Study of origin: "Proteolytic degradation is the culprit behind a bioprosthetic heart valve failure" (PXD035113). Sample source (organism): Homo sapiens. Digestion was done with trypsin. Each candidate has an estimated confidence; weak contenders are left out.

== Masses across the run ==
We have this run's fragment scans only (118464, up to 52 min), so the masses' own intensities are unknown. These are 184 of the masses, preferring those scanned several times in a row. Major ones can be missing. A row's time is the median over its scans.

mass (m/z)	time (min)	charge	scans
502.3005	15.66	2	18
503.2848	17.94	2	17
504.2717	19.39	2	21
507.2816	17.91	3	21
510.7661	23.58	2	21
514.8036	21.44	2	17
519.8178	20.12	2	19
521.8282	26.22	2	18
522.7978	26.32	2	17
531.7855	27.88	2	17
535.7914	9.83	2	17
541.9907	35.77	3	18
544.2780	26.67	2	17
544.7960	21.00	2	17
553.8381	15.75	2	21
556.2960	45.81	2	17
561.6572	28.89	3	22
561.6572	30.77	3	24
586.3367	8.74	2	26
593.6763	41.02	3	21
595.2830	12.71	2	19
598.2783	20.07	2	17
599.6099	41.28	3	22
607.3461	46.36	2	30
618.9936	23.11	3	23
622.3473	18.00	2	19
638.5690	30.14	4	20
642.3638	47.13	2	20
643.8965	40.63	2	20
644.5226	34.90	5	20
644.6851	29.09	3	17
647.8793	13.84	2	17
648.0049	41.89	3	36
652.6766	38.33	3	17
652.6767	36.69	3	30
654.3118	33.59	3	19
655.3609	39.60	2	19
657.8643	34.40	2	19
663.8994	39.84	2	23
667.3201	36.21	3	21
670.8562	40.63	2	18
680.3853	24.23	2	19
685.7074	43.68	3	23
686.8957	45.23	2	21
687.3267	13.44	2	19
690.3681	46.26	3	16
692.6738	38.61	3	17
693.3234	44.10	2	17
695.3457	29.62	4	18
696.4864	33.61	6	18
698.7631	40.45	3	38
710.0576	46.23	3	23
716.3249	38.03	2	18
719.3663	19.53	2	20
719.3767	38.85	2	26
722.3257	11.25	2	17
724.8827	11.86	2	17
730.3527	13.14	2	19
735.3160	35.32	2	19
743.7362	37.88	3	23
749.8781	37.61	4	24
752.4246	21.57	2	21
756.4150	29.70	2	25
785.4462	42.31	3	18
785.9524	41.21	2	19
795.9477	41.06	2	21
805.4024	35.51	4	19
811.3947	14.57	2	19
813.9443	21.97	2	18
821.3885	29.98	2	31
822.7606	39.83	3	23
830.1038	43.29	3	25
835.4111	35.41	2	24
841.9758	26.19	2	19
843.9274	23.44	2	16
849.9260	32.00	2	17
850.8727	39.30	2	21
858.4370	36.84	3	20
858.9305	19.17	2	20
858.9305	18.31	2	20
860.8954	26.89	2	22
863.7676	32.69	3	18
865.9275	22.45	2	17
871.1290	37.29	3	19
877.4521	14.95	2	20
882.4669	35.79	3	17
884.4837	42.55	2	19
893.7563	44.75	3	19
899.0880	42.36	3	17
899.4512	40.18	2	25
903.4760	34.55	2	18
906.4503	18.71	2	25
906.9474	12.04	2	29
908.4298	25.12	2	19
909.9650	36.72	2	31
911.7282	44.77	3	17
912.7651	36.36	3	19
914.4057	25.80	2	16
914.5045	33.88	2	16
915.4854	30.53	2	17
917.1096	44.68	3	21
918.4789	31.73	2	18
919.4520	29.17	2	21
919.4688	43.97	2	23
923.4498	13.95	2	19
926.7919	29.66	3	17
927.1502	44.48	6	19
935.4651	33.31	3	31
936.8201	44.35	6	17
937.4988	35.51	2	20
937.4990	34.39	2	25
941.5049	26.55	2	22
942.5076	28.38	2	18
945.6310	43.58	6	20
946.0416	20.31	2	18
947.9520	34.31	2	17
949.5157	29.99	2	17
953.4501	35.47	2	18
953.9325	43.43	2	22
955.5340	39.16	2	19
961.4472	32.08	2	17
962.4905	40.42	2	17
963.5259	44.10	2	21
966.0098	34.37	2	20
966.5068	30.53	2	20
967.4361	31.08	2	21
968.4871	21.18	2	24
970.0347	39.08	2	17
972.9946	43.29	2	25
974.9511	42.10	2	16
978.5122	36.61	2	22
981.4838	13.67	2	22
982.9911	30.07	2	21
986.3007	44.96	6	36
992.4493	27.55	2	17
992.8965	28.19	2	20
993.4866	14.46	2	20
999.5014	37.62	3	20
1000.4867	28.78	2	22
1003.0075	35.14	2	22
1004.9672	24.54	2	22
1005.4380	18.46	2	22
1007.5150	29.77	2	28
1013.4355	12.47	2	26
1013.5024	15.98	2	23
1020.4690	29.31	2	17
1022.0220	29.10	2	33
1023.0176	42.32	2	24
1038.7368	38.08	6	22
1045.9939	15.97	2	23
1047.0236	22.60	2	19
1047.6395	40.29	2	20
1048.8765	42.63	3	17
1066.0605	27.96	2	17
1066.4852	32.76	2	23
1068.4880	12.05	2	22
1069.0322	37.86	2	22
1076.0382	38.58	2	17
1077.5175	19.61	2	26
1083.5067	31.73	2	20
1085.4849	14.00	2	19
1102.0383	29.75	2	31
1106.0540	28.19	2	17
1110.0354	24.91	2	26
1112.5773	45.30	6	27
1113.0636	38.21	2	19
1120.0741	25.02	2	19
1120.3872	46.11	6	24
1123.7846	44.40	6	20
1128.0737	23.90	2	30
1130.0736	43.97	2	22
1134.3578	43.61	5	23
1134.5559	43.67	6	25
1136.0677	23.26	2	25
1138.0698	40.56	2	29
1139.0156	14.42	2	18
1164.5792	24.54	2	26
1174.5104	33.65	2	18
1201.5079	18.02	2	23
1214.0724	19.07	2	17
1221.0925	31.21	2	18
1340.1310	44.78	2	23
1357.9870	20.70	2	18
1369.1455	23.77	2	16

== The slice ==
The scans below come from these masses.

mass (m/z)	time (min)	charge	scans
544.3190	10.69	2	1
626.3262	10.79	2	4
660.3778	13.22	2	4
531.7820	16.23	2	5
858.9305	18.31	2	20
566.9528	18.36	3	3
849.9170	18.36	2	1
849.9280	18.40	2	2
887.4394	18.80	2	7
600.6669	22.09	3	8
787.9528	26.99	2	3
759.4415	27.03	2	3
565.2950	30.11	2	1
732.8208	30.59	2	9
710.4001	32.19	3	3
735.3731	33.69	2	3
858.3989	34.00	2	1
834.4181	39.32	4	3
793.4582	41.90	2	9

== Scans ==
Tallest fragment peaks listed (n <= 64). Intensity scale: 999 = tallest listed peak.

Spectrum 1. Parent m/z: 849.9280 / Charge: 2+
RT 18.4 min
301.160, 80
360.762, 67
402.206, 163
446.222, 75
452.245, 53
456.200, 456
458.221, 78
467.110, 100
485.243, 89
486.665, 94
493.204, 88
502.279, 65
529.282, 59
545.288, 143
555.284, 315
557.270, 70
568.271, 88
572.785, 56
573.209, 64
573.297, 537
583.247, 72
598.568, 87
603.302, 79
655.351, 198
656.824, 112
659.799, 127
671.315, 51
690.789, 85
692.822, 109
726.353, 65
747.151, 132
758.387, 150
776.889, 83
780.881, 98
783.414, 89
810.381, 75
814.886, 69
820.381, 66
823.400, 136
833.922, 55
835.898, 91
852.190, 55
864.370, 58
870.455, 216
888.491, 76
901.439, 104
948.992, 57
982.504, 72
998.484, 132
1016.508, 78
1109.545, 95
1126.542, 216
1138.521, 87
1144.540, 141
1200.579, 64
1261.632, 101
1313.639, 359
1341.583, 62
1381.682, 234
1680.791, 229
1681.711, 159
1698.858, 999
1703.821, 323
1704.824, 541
Top hit: not identified

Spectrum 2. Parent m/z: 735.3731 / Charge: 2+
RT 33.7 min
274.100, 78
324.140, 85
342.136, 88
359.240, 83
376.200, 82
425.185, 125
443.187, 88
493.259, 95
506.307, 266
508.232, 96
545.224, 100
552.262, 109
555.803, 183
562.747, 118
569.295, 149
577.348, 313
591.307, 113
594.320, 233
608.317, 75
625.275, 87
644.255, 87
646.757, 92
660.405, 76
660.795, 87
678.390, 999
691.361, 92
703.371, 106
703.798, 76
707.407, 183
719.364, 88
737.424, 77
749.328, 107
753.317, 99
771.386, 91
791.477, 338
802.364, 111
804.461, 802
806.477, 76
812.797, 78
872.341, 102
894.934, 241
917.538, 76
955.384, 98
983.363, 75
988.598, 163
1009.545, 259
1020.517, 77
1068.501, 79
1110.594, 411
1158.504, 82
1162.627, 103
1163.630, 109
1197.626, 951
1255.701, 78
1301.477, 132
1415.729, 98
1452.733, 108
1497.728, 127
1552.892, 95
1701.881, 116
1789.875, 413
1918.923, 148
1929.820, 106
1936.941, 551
Top hit: GGSASTW[+31.9898]LTAFALR
Probability correct: 0.90
Fragment matches: 359.24 [y3], 443.19 [b6-H2O], 506.31 [y4], 555.80 [y9(2+)], 577.35 [y5], 678.39 [y6], 791.48 [y7], 1009.55 [y8], 1110.59 [y9], 1197.63 [y10]

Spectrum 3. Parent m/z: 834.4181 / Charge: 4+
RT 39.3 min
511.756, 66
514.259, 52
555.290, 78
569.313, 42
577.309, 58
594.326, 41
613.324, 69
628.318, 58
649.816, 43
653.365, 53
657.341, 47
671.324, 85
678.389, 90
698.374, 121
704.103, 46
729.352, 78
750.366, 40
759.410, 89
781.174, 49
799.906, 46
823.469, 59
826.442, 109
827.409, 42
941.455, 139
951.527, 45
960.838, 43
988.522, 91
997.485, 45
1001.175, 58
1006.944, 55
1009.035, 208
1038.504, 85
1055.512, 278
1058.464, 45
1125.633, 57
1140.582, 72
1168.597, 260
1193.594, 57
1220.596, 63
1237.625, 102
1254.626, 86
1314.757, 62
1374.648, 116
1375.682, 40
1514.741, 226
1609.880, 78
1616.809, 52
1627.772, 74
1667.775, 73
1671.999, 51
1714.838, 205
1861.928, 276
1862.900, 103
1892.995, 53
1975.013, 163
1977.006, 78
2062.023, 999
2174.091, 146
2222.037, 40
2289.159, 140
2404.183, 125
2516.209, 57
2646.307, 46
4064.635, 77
Top hit: NVKENIQDNISLFSLGM[+57.0215]GFDVDYDFLKR
Probability correct: 0.15
Alternative assignments: NVKENIQDNISLFSLGMGFDVD[+57.0215]YDFLKR, probability 0.10; NVKENIQDNISLFSLGMGFD[+57.0215]VDYDFLKR, probability 0.10; anything else, probability 0.65
Fragment matches, assuming the first: 628.32 [b11(2+)], 678.39 [y5], 698.37 [b6], 826.44 [b7], 941.46 [b8], 1038.50 [b9-NH3], 1055.51 [b9], 1140.58 [y19(2+)], 1168.60 [b10], 1237.63 [b11-H2O], 1374.65 [y11], 1375.68 [y23(2+)], 1714.84 [y14-H2O], 2062.02 [y17-H2O]

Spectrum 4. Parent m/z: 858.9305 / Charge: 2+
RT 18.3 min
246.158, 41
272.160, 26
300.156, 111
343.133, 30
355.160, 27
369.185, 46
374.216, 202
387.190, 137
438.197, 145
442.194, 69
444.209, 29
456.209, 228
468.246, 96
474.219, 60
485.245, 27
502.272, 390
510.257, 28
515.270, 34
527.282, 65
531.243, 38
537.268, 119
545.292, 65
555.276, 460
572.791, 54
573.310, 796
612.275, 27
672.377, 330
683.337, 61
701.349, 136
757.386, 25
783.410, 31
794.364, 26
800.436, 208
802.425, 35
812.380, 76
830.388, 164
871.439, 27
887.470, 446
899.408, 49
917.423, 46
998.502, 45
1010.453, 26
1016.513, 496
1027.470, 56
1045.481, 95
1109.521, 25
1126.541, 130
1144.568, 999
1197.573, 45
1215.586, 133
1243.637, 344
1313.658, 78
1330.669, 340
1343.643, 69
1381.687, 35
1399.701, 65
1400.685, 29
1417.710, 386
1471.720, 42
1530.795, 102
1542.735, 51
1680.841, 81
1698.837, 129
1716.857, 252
Top hit: DALSSVQESQVAQQAR
Probability correct: 0.99
Fragment matches: 246.16 [y2], 272.16 [a3], 300.16 [b3], 374.22 [y3], 387.19 [b4], 444.21 [internal-SVQE], 456.21 [b5-H2O], 474.22 [b5], 485.25 [y4-NH3], 502.27 [y4], 555.28 [b6-H2O], 572.79 [y10(2+)], 573.31 [y5], 672.38 [y6], 683.34 [b7-H2O], 701.35 [b7], 757.39 [y14-NH3(2+)], 783.41 [y7-NH3], 800.44 [y7], 812.38 [b8-H2O], 830.39 [b8], 887.47 [y8], 899.41 [b9-H2O], 917.42 [b9], 998.50 [y9-H2O], 1016.51 [y9], 1027.47 [b10-H2O], 1045.48 [b10], 1126.54 [b11-H2O], 1144.57 [b11], 1197.57 [b12-H2O], 1215.59 [b12], 1243.64 [y11], 1313.66 [y12-NH3], 1330.67 [y12], 1343.64 [b13], 1399.70 [y13-H2O], 1400.69 [y13-NH3], 1417.71 [y13], 1471.72 [b14], 1530.80 [y14], 1542.74 [b15], 1716.86 [precursor]

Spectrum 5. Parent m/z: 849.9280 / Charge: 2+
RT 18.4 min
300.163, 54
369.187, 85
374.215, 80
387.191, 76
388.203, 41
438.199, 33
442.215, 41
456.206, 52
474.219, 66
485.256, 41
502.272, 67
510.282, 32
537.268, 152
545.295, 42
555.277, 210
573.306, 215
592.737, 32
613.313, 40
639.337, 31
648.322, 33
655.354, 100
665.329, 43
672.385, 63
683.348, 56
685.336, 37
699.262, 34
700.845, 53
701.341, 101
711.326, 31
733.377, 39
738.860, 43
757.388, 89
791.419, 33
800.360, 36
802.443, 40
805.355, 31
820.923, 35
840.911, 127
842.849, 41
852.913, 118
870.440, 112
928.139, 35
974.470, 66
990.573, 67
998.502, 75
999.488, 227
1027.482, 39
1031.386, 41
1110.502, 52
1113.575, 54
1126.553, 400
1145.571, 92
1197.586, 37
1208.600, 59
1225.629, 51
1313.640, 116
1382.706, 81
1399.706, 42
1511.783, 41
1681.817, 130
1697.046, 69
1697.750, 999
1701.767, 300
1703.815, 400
Compared with scan 4, the neutral mass is about 18.01 Da lighter. Shared peaks include that scan's b4, b5, b7, y3, y4, y5 and y6. Moved by the same mass: that scan's b10 to 1027.48, b11 to 1126.55, b12 to 1197.59, y9 to 998.50, y11 to 1225.63.
Top hit: DALSSVQE[-18.0106]SQVAQQAR
Probability correct: 0.75
Alternative assignments: DALSSVQES[-18.0106]QVAQQAR, probability 0.15; anything else, probability 0.10
Fragment matches, assuming the first: 374.22 [y3], 387.19 [b4], 456.21 [b5-H2O], 474.22 [b5], 485.26 [y4-NH3], 502.27 [y4], 555.28 [b6-H2O], 573.31 [y5], 613.31 [y11(2+)], 648.32 [y12-NH3(2+)], 655.35 [y6-NH3], 672.39 [y6], 683.35 [b7-H2O], 701.34 [b7], 840.91 [precursor-H2O(2+)], 870.44 [y8-NH3], 998.50 [y9], 1027.48 [b10], 1126.55 [b11], 1197.59 [b12], 1208.60 [y11-NH3], 1225.63 [y11], 1399.71 [y13]

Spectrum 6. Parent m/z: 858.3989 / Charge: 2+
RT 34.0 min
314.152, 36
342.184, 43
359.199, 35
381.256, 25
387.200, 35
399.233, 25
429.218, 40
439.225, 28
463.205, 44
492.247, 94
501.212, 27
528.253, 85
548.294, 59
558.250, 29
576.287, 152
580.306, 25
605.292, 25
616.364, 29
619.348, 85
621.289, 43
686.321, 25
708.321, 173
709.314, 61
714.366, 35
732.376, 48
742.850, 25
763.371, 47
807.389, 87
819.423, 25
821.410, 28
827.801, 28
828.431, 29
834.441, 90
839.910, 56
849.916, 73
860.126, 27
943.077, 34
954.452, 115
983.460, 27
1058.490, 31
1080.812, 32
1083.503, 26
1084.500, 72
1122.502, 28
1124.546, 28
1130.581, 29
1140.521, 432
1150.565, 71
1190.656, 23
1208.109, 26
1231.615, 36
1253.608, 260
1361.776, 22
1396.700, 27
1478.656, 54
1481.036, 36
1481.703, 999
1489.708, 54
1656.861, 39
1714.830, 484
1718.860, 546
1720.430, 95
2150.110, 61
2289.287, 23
Top hit: FSPMLGEFVSETESR
Probability correct: 0.99
Fragment matches: 314.15 [b3-H2O], 342.18 [internal-PML], 429.22 [internal-SPML], 463.21 [b4], 492.25 [y4], 528.25 [internal-PMLGE], 548.29 [a5], 576.29 [b5], 621.29 [y5], 708.32 [y6], 807.39 [y7], 954.45 [y8], 1083.50 [y9], 1122.50 [y10-H2O], 1140.52 [y10], 1253.61 [y11], 1481.70 [y13]

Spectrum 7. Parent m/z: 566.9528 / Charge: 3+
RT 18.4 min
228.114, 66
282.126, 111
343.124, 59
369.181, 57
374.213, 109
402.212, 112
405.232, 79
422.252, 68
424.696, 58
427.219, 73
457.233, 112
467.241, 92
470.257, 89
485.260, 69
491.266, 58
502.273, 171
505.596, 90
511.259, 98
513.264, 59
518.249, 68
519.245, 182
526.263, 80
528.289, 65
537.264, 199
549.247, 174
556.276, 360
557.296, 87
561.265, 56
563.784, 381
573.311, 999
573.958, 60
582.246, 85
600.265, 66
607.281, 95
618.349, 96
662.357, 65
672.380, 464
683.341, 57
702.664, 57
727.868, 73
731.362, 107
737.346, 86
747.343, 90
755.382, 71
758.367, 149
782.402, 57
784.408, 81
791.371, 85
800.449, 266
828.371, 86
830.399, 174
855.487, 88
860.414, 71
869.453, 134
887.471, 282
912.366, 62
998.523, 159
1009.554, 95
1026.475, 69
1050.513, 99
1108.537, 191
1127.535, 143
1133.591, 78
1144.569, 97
Top hit: DALS[-18.0106]SVQESQVAQQAR
Probability correct: 0.15
Alternative assignments: D[-18.0106]ALSSVQESQVAQQAR, probability 0.15; DALSS[-18.0106]VQESQVAQQAR, probability 0.10; anything else, probability 0.60
Fragment matches, assuming the first: 369.18 [b4], 374.21 [y3], 502.27 [y4], 537.26 [b6-H2O], 556.28 [y5-NH3], 561.27 [precursor-NH3(3+)], 563.78 [y10-H2O(2+)], 573.31 [y5], 672.38 [y6], 683.34 [b7], 800.45 [y7], 869.45 [y8-H2O], 887.47 [y8], 1108.54 [b11-H2O], 1127.54 [y10-NH3], 1144.57 [y10]

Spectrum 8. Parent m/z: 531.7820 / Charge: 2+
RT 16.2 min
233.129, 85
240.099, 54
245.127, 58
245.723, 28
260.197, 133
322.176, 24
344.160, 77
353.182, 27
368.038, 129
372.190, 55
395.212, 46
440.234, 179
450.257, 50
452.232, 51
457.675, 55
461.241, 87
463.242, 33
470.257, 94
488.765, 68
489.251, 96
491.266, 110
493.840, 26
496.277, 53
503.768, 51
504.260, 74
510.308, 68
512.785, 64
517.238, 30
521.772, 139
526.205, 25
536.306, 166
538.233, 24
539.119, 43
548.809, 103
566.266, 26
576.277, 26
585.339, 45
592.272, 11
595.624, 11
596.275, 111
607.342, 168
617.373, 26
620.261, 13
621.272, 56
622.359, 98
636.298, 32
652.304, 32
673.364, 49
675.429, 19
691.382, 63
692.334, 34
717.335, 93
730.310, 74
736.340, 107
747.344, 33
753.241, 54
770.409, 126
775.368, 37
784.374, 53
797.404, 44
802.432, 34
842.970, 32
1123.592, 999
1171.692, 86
Top hit: no reliable match

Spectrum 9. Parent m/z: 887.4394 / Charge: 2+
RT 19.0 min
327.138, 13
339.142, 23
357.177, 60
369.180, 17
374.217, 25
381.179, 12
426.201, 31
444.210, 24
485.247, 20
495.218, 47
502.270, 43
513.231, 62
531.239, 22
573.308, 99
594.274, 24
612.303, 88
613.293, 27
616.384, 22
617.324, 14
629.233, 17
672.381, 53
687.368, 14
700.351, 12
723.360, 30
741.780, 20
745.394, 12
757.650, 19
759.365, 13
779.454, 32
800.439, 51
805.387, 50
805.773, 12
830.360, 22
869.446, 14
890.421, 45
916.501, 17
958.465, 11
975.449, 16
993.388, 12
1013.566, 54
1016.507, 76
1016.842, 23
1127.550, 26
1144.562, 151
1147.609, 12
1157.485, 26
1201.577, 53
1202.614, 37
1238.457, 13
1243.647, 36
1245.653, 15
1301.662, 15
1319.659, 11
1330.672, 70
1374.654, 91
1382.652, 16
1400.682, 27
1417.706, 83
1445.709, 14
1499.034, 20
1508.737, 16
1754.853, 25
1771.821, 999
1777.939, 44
Against scan 4, the neutral mass is about 57.02 Da heavier. Shared peaks include that scan's y4, y5, y6, y7, y9, y11, y12 and y13. Moved by the same mass: scan 4's b3 to 357.18, b4 to 444.21, b5 to 531.24, b11 to 1201.58, b13 to 1400.68.
Top hit: [+57.0215]-DALSSVQESQVAQQAR
Probability correct: 0.60
Alternative assignments: D[+57.0215]ALSSVQESQVAQQAR, probability 0.10; anything else, probability 0.30
Fragment matches, assuming the first: 357.18 [b3], 374.22 [y3], 426.20 [b4-H2O], 444.21 [b4], 485.25 [y4-NH3], 502.27 [y4], 513.23 [b5-H2O], 531.24 [b5], 573.31 [y5], 612.30 [b6-H2O], 672.38 [y6], 700.35 [y13-H2O(2+)], 800.44 [y7], 869.45 [y8-H2O], 1016.51 [y9], 1127.55 [y10-NH3], 1144.56 [y10], 1201.58 [b11], 1243.65 [y11], 1330.67 [y12], 1382.65 [b13-H2O], 1400.68 [b13], 1417.71 [y13]

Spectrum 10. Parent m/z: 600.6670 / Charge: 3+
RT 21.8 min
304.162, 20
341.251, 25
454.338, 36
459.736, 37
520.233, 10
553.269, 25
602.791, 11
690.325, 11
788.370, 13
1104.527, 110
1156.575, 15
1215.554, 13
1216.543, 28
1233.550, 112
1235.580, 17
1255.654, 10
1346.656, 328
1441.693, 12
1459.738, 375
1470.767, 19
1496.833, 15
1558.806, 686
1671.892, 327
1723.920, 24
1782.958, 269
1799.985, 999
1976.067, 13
Top hit: KLVILEGELERSEER
Probability correct: 0.98
Fragment matches: 304.16 [y2], 341.25 [b3], 454.34 [b4], 459.74 [y7(2+)], 520.23 [y4], 1104.53 [y9], 1215.55 [y10-H2O], 1216.54 [y10-NH3], 1346.66 [y11], 1459.74 [y12], 1496.83 [b13], 1558.81 [y13], 1671.89 [y14], 1799.99 [precursor]

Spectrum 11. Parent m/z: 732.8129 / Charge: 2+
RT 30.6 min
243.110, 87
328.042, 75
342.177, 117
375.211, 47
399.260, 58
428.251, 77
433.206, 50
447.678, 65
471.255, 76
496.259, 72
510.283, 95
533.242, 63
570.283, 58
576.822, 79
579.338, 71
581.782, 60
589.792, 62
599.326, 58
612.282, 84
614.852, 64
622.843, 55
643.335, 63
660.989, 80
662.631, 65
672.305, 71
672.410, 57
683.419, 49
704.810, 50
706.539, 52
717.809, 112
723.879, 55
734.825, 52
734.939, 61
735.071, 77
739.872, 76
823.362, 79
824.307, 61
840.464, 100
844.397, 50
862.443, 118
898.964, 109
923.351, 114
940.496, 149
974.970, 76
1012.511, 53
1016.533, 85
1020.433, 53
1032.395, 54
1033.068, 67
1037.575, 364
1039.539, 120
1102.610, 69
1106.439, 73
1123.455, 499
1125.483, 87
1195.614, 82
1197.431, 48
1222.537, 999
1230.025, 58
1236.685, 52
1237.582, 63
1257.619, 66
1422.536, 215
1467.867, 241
Top hit: NQESSSDEQTPSR
Probability correct: 0.60
Alternative assignments: anything else, probability 0.40
Fragment matches: 243.11 [b2], 342.18 [y3-NH3], 1106.44 [b10], 1222.54 [y11]

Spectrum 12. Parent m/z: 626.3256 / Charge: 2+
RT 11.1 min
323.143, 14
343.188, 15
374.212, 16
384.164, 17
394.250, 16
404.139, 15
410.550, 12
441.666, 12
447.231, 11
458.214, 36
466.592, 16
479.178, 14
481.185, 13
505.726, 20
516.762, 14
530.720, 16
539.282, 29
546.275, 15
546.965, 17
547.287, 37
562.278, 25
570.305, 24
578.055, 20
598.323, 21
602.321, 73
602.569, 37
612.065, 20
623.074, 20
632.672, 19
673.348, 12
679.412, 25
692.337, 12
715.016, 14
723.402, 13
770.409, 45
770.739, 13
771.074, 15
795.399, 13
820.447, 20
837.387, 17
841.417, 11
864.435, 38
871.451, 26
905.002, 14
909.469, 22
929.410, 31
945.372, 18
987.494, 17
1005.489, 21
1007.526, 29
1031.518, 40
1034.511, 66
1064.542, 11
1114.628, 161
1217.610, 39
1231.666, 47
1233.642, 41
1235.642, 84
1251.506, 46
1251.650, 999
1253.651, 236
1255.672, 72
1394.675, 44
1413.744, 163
Top hit: WRN[+0.9840]DGKLYAK
Probability correct: 0.45
Alternative assignments: anything else, probability 0.55
Fragment matches: 343.19 [b2], 458.21 [b3], 679.41 [y6], 871.45 [b7], 909.47 [y8], 1034.51 [b8], 1251.65 [precursor]

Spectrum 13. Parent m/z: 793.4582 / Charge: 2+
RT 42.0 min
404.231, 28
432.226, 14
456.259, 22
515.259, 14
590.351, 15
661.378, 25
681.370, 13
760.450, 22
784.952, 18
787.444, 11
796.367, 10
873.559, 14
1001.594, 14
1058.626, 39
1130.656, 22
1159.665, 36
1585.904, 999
Top hit: ARLDLLLETWISR
Probability correct: 0.60
Alternative assignments: anything else, probability 0.40
Fragment matches: 456.26 [b4], 784.95 [precursor-NH3(2+)], 1130.66 [y9], 1585.90 [precursor]

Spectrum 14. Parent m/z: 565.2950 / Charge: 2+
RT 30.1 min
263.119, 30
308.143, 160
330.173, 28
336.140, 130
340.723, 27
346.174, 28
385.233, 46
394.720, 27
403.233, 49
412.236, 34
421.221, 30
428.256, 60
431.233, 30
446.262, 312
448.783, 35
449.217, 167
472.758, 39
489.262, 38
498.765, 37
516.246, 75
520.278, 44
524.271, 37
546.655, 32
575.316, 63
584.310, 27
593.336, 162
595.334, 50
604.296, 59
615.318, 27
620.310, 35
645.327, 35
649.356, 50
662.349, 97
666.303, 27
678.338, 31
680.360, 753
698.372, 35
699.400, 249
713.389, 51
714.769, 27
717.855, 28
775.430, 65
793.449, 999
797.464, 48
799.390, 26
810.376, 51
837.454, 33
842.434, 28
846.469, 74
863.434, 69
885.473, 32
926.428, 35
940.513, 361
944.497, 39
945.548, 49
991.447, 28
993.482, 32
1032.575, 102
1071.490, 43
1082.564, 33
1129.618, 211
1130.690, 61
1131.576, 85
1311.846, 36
Top hit: unassigned

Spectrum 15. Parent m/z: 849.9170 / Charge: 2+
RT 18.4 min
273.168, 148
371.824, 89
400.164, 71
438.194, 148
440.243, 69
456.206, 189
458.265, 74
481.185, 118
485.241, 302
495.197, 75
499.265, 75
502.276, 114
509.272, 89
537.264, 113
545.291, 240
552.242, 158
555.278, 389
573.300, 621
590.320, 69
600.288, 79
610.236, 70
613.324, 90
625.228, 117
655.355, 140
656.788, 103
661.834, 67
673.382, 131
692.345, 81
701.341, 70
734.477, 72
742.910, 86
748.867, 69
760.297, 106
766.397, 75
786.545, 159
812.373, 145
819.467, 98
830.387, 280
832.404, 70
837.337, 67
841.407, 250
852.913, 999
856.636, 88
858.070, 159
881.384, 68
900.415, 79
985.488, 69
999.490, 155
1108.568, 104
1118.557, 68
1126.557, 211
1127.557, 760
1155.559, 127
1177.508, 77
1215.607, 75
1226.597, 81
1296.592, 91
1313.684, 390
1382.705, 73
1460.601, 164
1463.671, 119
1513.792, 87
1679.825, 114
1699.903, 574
Top hit: no peptide assigned

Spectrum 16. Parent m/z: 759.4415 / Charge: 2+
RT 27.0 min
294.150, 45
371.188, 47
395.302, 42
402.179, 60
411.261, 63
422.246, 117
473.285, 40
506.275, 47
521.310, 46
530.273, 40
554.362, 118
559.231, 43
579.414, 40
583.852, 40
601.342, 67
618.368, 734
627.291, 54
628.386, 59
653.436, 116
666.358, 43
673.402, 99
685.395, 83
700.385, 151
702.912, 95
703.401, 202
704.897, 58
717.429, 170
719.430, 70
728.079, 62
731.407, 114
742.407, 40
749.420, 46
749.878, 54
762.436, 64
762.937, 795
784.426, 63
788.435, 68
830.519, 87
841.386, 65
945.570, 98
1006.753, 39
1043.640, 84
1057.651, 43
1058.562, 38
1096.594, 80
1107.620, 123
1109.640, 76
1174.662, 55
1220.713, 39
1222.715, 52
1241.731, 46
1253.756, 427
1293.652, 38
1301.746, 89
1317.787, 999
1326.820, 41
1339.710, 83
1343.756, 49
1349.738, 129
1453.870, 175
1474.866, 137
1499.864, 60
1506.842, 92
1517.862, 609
Top hit: LSPIYNLVPVKM[+15.9949]K
Probability correct: 0.99
Fragment matches: 294.15 [y2], 411.26 [b4], 422.25 [y3], 521.31 [y4], 601.34 [y5-NH3], 618.37 [y5], 653.44 [y6-CH4SO], 702.91 [y12(2+)], 717.43 [y6], 784.43 [b7-NH3], 830.52 [y7], 1107.62 [y9], 1220.71 [y10]

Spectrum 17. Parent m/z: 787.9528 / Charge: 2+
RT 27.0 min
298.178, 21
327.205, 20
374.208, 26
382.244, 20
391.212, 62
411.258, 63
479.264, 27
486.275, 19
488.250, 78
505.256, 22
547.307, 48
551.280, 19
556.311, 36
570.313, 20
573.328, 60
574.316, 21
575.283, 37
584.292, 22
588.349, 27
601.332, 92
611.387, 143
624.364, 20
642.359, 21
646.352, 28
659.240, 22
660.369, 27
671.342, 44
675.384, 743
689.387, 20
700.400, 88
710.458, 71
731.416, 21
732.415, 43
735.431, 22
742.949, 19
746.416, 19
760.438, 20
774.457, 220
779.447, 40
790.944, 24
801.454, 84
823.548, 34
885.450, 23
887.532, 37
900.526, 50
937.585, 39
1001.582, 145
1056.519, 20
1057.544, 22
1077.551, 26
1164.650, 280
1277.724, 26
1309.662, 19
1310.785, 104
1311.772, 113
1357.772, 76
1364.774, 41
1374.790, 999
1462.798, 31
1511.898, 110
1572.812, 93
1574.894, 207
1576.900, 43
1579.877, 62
Compared with scan 16, the neutral mass is about 57.02 Da heavier. The peaks in common include scan 16's b4. Moved by the same mass: that scan's y3 to 479.26, y5 to 675.38, y6 to 774.46, y7 to 887.53, y9 to 1164.65.
Top hit: LSPIYNLVPVK[+57.0215]M[+15.9949]K
Probability correct: 0.65
Alternative assignments: LSPIYNLVPVKM[+15.9949]K[+57.0215], probability 0.05; anything else, probability 0.30
Fragment matches, assuming the first: 298.18 [b3], 327.21 [internal-NLV], 374.21 [internal-PIY], 382.24 [internal-PVK[+57.0215]], 411.26 [b4], 479.26 [y3], 488.25 [internal-PIYN], 556.31 [b5-H2O], 574.32 [b5], 601.33 [internal-PIYNL], 611.39 [y5-CH4SO], 671.34 [b6-NH3], 675.38 [y5], 700.40 [internal-PIYNLV], 710.46 [y6-CH4SO], 731.42 [y12(2+)], 774.46 [y6], 779.45 [precursor-NH3(2+)], 801.45 [b7], 887.53 [y7], 900.53 [b8], 937.59 [y8-CH4SO], 1001.58 [y8], 1164.65 [y9], 1277.72 [y10], 1310.79 [y11-CH4SO], 1357.77 [y11-NH3], 1374.79 [y11], 1574.89 [precursor]

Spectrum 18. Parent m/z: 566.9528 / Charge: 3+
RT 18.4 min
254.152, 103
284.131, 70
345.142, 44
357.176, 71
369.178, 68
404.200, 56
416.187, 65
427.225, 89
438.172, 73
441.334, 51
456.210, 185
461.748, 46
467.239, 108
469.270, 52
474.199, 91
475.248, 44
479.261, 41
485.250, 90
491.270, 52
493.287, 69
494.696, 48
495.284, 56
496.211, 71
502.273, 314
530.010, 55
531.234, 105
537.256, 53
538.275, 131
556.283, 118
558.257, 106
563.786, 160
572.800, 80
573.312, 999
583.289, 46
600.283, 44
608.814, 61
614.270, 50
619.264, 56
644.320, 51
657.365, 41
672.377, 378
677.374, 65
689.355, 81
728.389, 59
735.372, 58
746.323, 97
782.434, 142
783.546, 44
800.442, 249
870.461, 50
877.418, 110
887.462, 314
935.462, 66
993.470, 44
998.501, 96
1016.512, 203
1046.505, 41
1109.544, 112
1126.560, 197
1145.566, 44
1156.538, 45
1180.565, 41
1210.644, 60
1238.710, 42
Top hit: DALSSVQE[-18.0106]SQVAQQAR
Probability correct: 0.35
Alternative assignments: D[-18.0106]ALSSVQESQVAQQAR, probability 0.15; DALS[-18.0106]SVQESQVAQQAR, probability 0.15; DALSS[-18.0106]VQESQVAQQAR, probability 0.10; anything else, probability 0.25
Fragment matches, assuming the first: 369.18 [b4-H2O], 456.21 [b5-H2O], 467.24 [y13(3+)], 485.25 [y4-NH3], 502.27 [y4], 556.28 [y5-NH3], 563.79 [y10(2+)], 573.31 [y5], 672.38 [y6], 800.44 [y7], 887.46 [y8], 998.50 [y9], 1109.54 [y10-NH3], 1126.56 [y10], 1180.57 [b12-NH3]

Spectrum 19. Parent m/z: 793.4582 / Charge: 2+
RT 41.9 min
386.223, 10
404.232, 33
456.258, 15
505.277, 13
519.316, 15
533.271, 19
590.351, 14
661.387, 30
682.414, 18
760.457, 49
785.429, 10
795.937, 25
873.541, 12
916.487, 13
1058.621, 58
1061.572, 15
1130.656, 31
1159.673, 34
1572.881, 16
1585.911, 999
Top hit: ARLDLLLETWISR
Probability correct: 0.60
Alternative assignments: anything else, probability 0.40
Fragment matches: 456.26 [b4], 682.41 [b6], 1130.66 [y9], 1585.91 [precursor]

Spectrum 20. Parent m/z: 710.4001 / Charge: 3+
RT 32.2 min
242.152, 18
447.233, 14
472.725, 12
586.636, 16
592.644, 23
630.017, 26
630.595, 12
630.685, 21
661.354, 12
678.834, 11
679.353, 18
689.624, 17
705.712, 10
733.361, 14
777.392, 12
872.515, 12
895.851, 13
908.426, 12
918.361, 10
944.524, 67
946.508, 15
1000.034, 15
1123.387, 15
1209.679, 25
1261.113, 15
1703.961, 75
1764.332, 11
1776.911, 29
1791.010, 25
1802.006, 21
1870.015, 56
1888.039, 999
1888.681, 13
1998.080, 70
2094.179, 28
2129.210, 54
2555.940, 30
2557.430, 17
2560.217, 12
Top hit: LQPSPLFHSHLETLQLLR
Probability correct: 0.90
Fragment matches: 242.15 [b2], 630.02 [y16(3+)], 679.35 [internal-PSPLFH], 872.52 [y7], 944.52 [y16(2+)], 1000.03 [y17-NH3(2+)], 1209.68 [y10], 1703.96 [y14], 1791.01 [y15], 1870.02 [y16-H2O], 1888.04 [y16], 1998.08 [y17-H2O]

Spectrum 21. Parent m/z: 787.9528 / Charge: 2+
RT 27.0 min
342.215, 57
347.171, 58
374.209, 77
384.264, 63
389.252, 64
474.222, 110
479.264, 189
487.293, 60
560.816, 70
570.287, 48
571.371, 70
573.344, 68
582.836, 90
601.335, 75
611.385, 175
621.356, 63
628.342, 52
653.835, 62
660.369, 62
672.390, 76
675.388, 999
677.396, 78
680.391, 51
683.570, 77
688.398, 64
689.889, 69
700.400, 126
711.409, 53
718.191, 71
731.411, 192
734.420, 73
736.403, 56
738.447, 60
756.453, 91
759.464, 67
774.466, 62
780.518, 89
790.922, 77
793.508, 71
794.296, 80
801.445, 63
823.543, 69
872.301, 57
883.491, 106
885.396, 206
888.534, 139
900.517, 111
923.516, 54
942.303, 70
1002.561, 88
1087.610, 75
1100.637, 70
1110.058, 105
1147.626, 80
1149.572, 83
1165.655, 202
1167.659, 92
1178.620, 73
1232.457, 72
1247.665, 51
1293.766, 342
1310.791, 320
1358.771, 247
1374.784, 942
Relative to scan 16, this peptide measures about 57.02 Da heavier. Shifted by that mass, divided by the ion's charge: that scan's y3 to 479.26, y5 to 675.39, y6 to 774.47, y12(2+) to 731.41.
Top hit: LSPIYNLVPVK[+57.0215]M[+15.9949]K
Probability correct: 0.65
Alternative assignments: LSPIYNLVPVKM[+15.9949]K[+57.0215], probability 0.05; anything else, probability 0.30
Fragment matches, assuming the first: 374.21 [internal-PIY], 479.26 [y3], 582.84 [y9(2+)], 601.34 [internal-PIYNL], 611.39 [y5-CH4SO], 675.39 [y5], 700.40 [internal-PIYNLV], 731.41 [y12(2+)], 774.47 [y6], 801.45 [b7], 823.54 [y7-CH4SO], 883.49 [b8-NH3], 900.52 [b8], 1147.63 [y9-NH3], 1310.79 [y11-CH4SO], 1374.78 [y11]

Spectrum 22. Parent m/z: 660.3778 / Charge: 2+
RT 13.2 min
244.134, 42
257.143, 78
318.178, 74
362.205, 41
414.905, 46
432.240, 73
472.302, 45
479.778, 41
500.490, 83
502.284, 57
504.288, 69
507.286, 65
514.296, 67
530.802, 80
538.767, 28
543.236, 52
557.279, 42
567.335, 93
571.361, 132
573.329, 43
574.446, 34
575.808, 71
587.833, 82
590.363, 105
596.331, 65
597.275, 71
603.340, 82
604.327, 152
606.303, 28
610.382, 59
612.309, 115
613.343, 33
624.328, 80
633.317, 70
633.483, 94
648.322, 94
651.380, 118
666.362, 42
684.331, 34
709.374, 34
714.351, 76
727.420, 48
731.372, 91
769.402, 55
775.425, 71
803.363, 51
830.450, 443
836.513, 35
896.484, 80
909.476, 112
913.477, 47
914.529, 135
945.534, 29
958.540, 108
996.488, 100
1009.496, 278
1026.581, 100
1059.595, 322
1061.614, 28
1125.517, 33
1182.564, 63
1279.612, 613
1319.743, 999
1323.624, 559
Top hit: IFTKVQTAHFK
Probability correct: 0.99
Fragment matches: 362.21 [b3], 479.78 [y8(2+)], 502.28 [y4], 571.36 [b5-H2O], 651.38 [precursor-H2O(2+)], 714.35 [y6-NH3], 731.37 [y6], 830.45 [y7], 958.54 [y8], 1026.58 [b9], 1059.60 [y9], 1319.74 [precursor]

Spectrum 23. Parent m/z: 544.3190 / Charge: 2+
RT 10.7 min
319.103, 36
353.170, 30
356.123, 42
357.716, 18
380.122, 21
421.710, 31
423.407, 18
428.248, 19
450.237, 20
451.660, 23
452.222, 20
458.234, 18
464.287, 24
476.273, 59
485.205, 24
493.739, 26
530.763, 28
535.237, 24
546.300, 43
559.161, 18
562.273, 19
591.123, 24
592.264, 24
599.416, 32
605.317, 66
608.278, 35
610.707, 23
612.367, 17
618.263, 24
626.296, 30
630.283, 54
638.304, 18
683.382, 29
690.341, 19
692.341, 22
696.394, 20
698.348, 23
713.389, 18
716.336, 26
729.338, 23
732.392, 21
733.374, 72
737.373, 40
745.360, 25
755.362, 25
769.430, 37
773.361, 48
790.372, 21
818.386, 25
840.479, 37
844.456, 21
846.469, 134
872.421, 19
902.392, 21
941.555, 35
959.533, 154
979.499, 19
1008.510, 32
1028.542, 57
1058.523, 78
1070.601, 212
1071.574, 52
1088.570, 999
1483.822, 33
Top hit: KLLQEEVTK
Probability correct: 0.99
Fragment matches: 476.27 [y4], 605.32 [y5], 612.37 [b5], 716.34 [y6-NH3], 733.37 [y6], 840.48 [b7], 846.47 [y7], 959.53 [y8]

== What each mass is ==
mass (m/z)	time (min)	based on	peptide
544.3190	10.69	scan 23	KLLQEEVTK
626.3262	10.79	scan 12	WRN[+0.9840]DGKLYAK (only a guess)
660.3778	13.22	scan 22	IFTKVQTAHFK
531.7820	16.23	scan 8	unlabelled
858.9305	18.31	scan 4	DALSSVQESQVAQQAR
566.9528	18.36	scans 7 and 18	DALSSVQE[-18.0106]SQVAQQAR (only a guess)
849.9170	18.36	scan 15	unlabelled
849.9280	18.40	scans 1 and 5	DALSSVQE[-18.0106]SQVAQQAR (site uncertain)
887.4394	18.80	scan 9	[+57.0215]-DALSSVQESQVAQQAR (uncertain)
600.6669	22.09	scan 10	KLVILEGELERSEER
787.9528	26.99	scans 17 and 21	LSPIYNLVPVK[+57.0215]M[+15.9949]K (uncertain)
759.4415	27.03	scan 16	LSPIYNLVPVKM[+15.9949]K
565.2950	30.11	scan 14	unlabelled
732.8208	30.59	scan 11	NQESSSDEQTPSR (uncertain)
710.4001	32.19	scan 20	LQPSPLFHSHLETLQLLR
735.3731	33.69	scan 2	GGSASTW[+31.9898]LTAFALR
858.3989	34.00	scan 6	FSPMLGEFVSETESR
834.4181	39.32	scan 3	NVKENIQDNISLFSLGM[+57.0215]GFDVDYDFLKR (only a guess)
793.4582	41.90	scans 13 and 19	ARLDLLLETWISR (uncertain)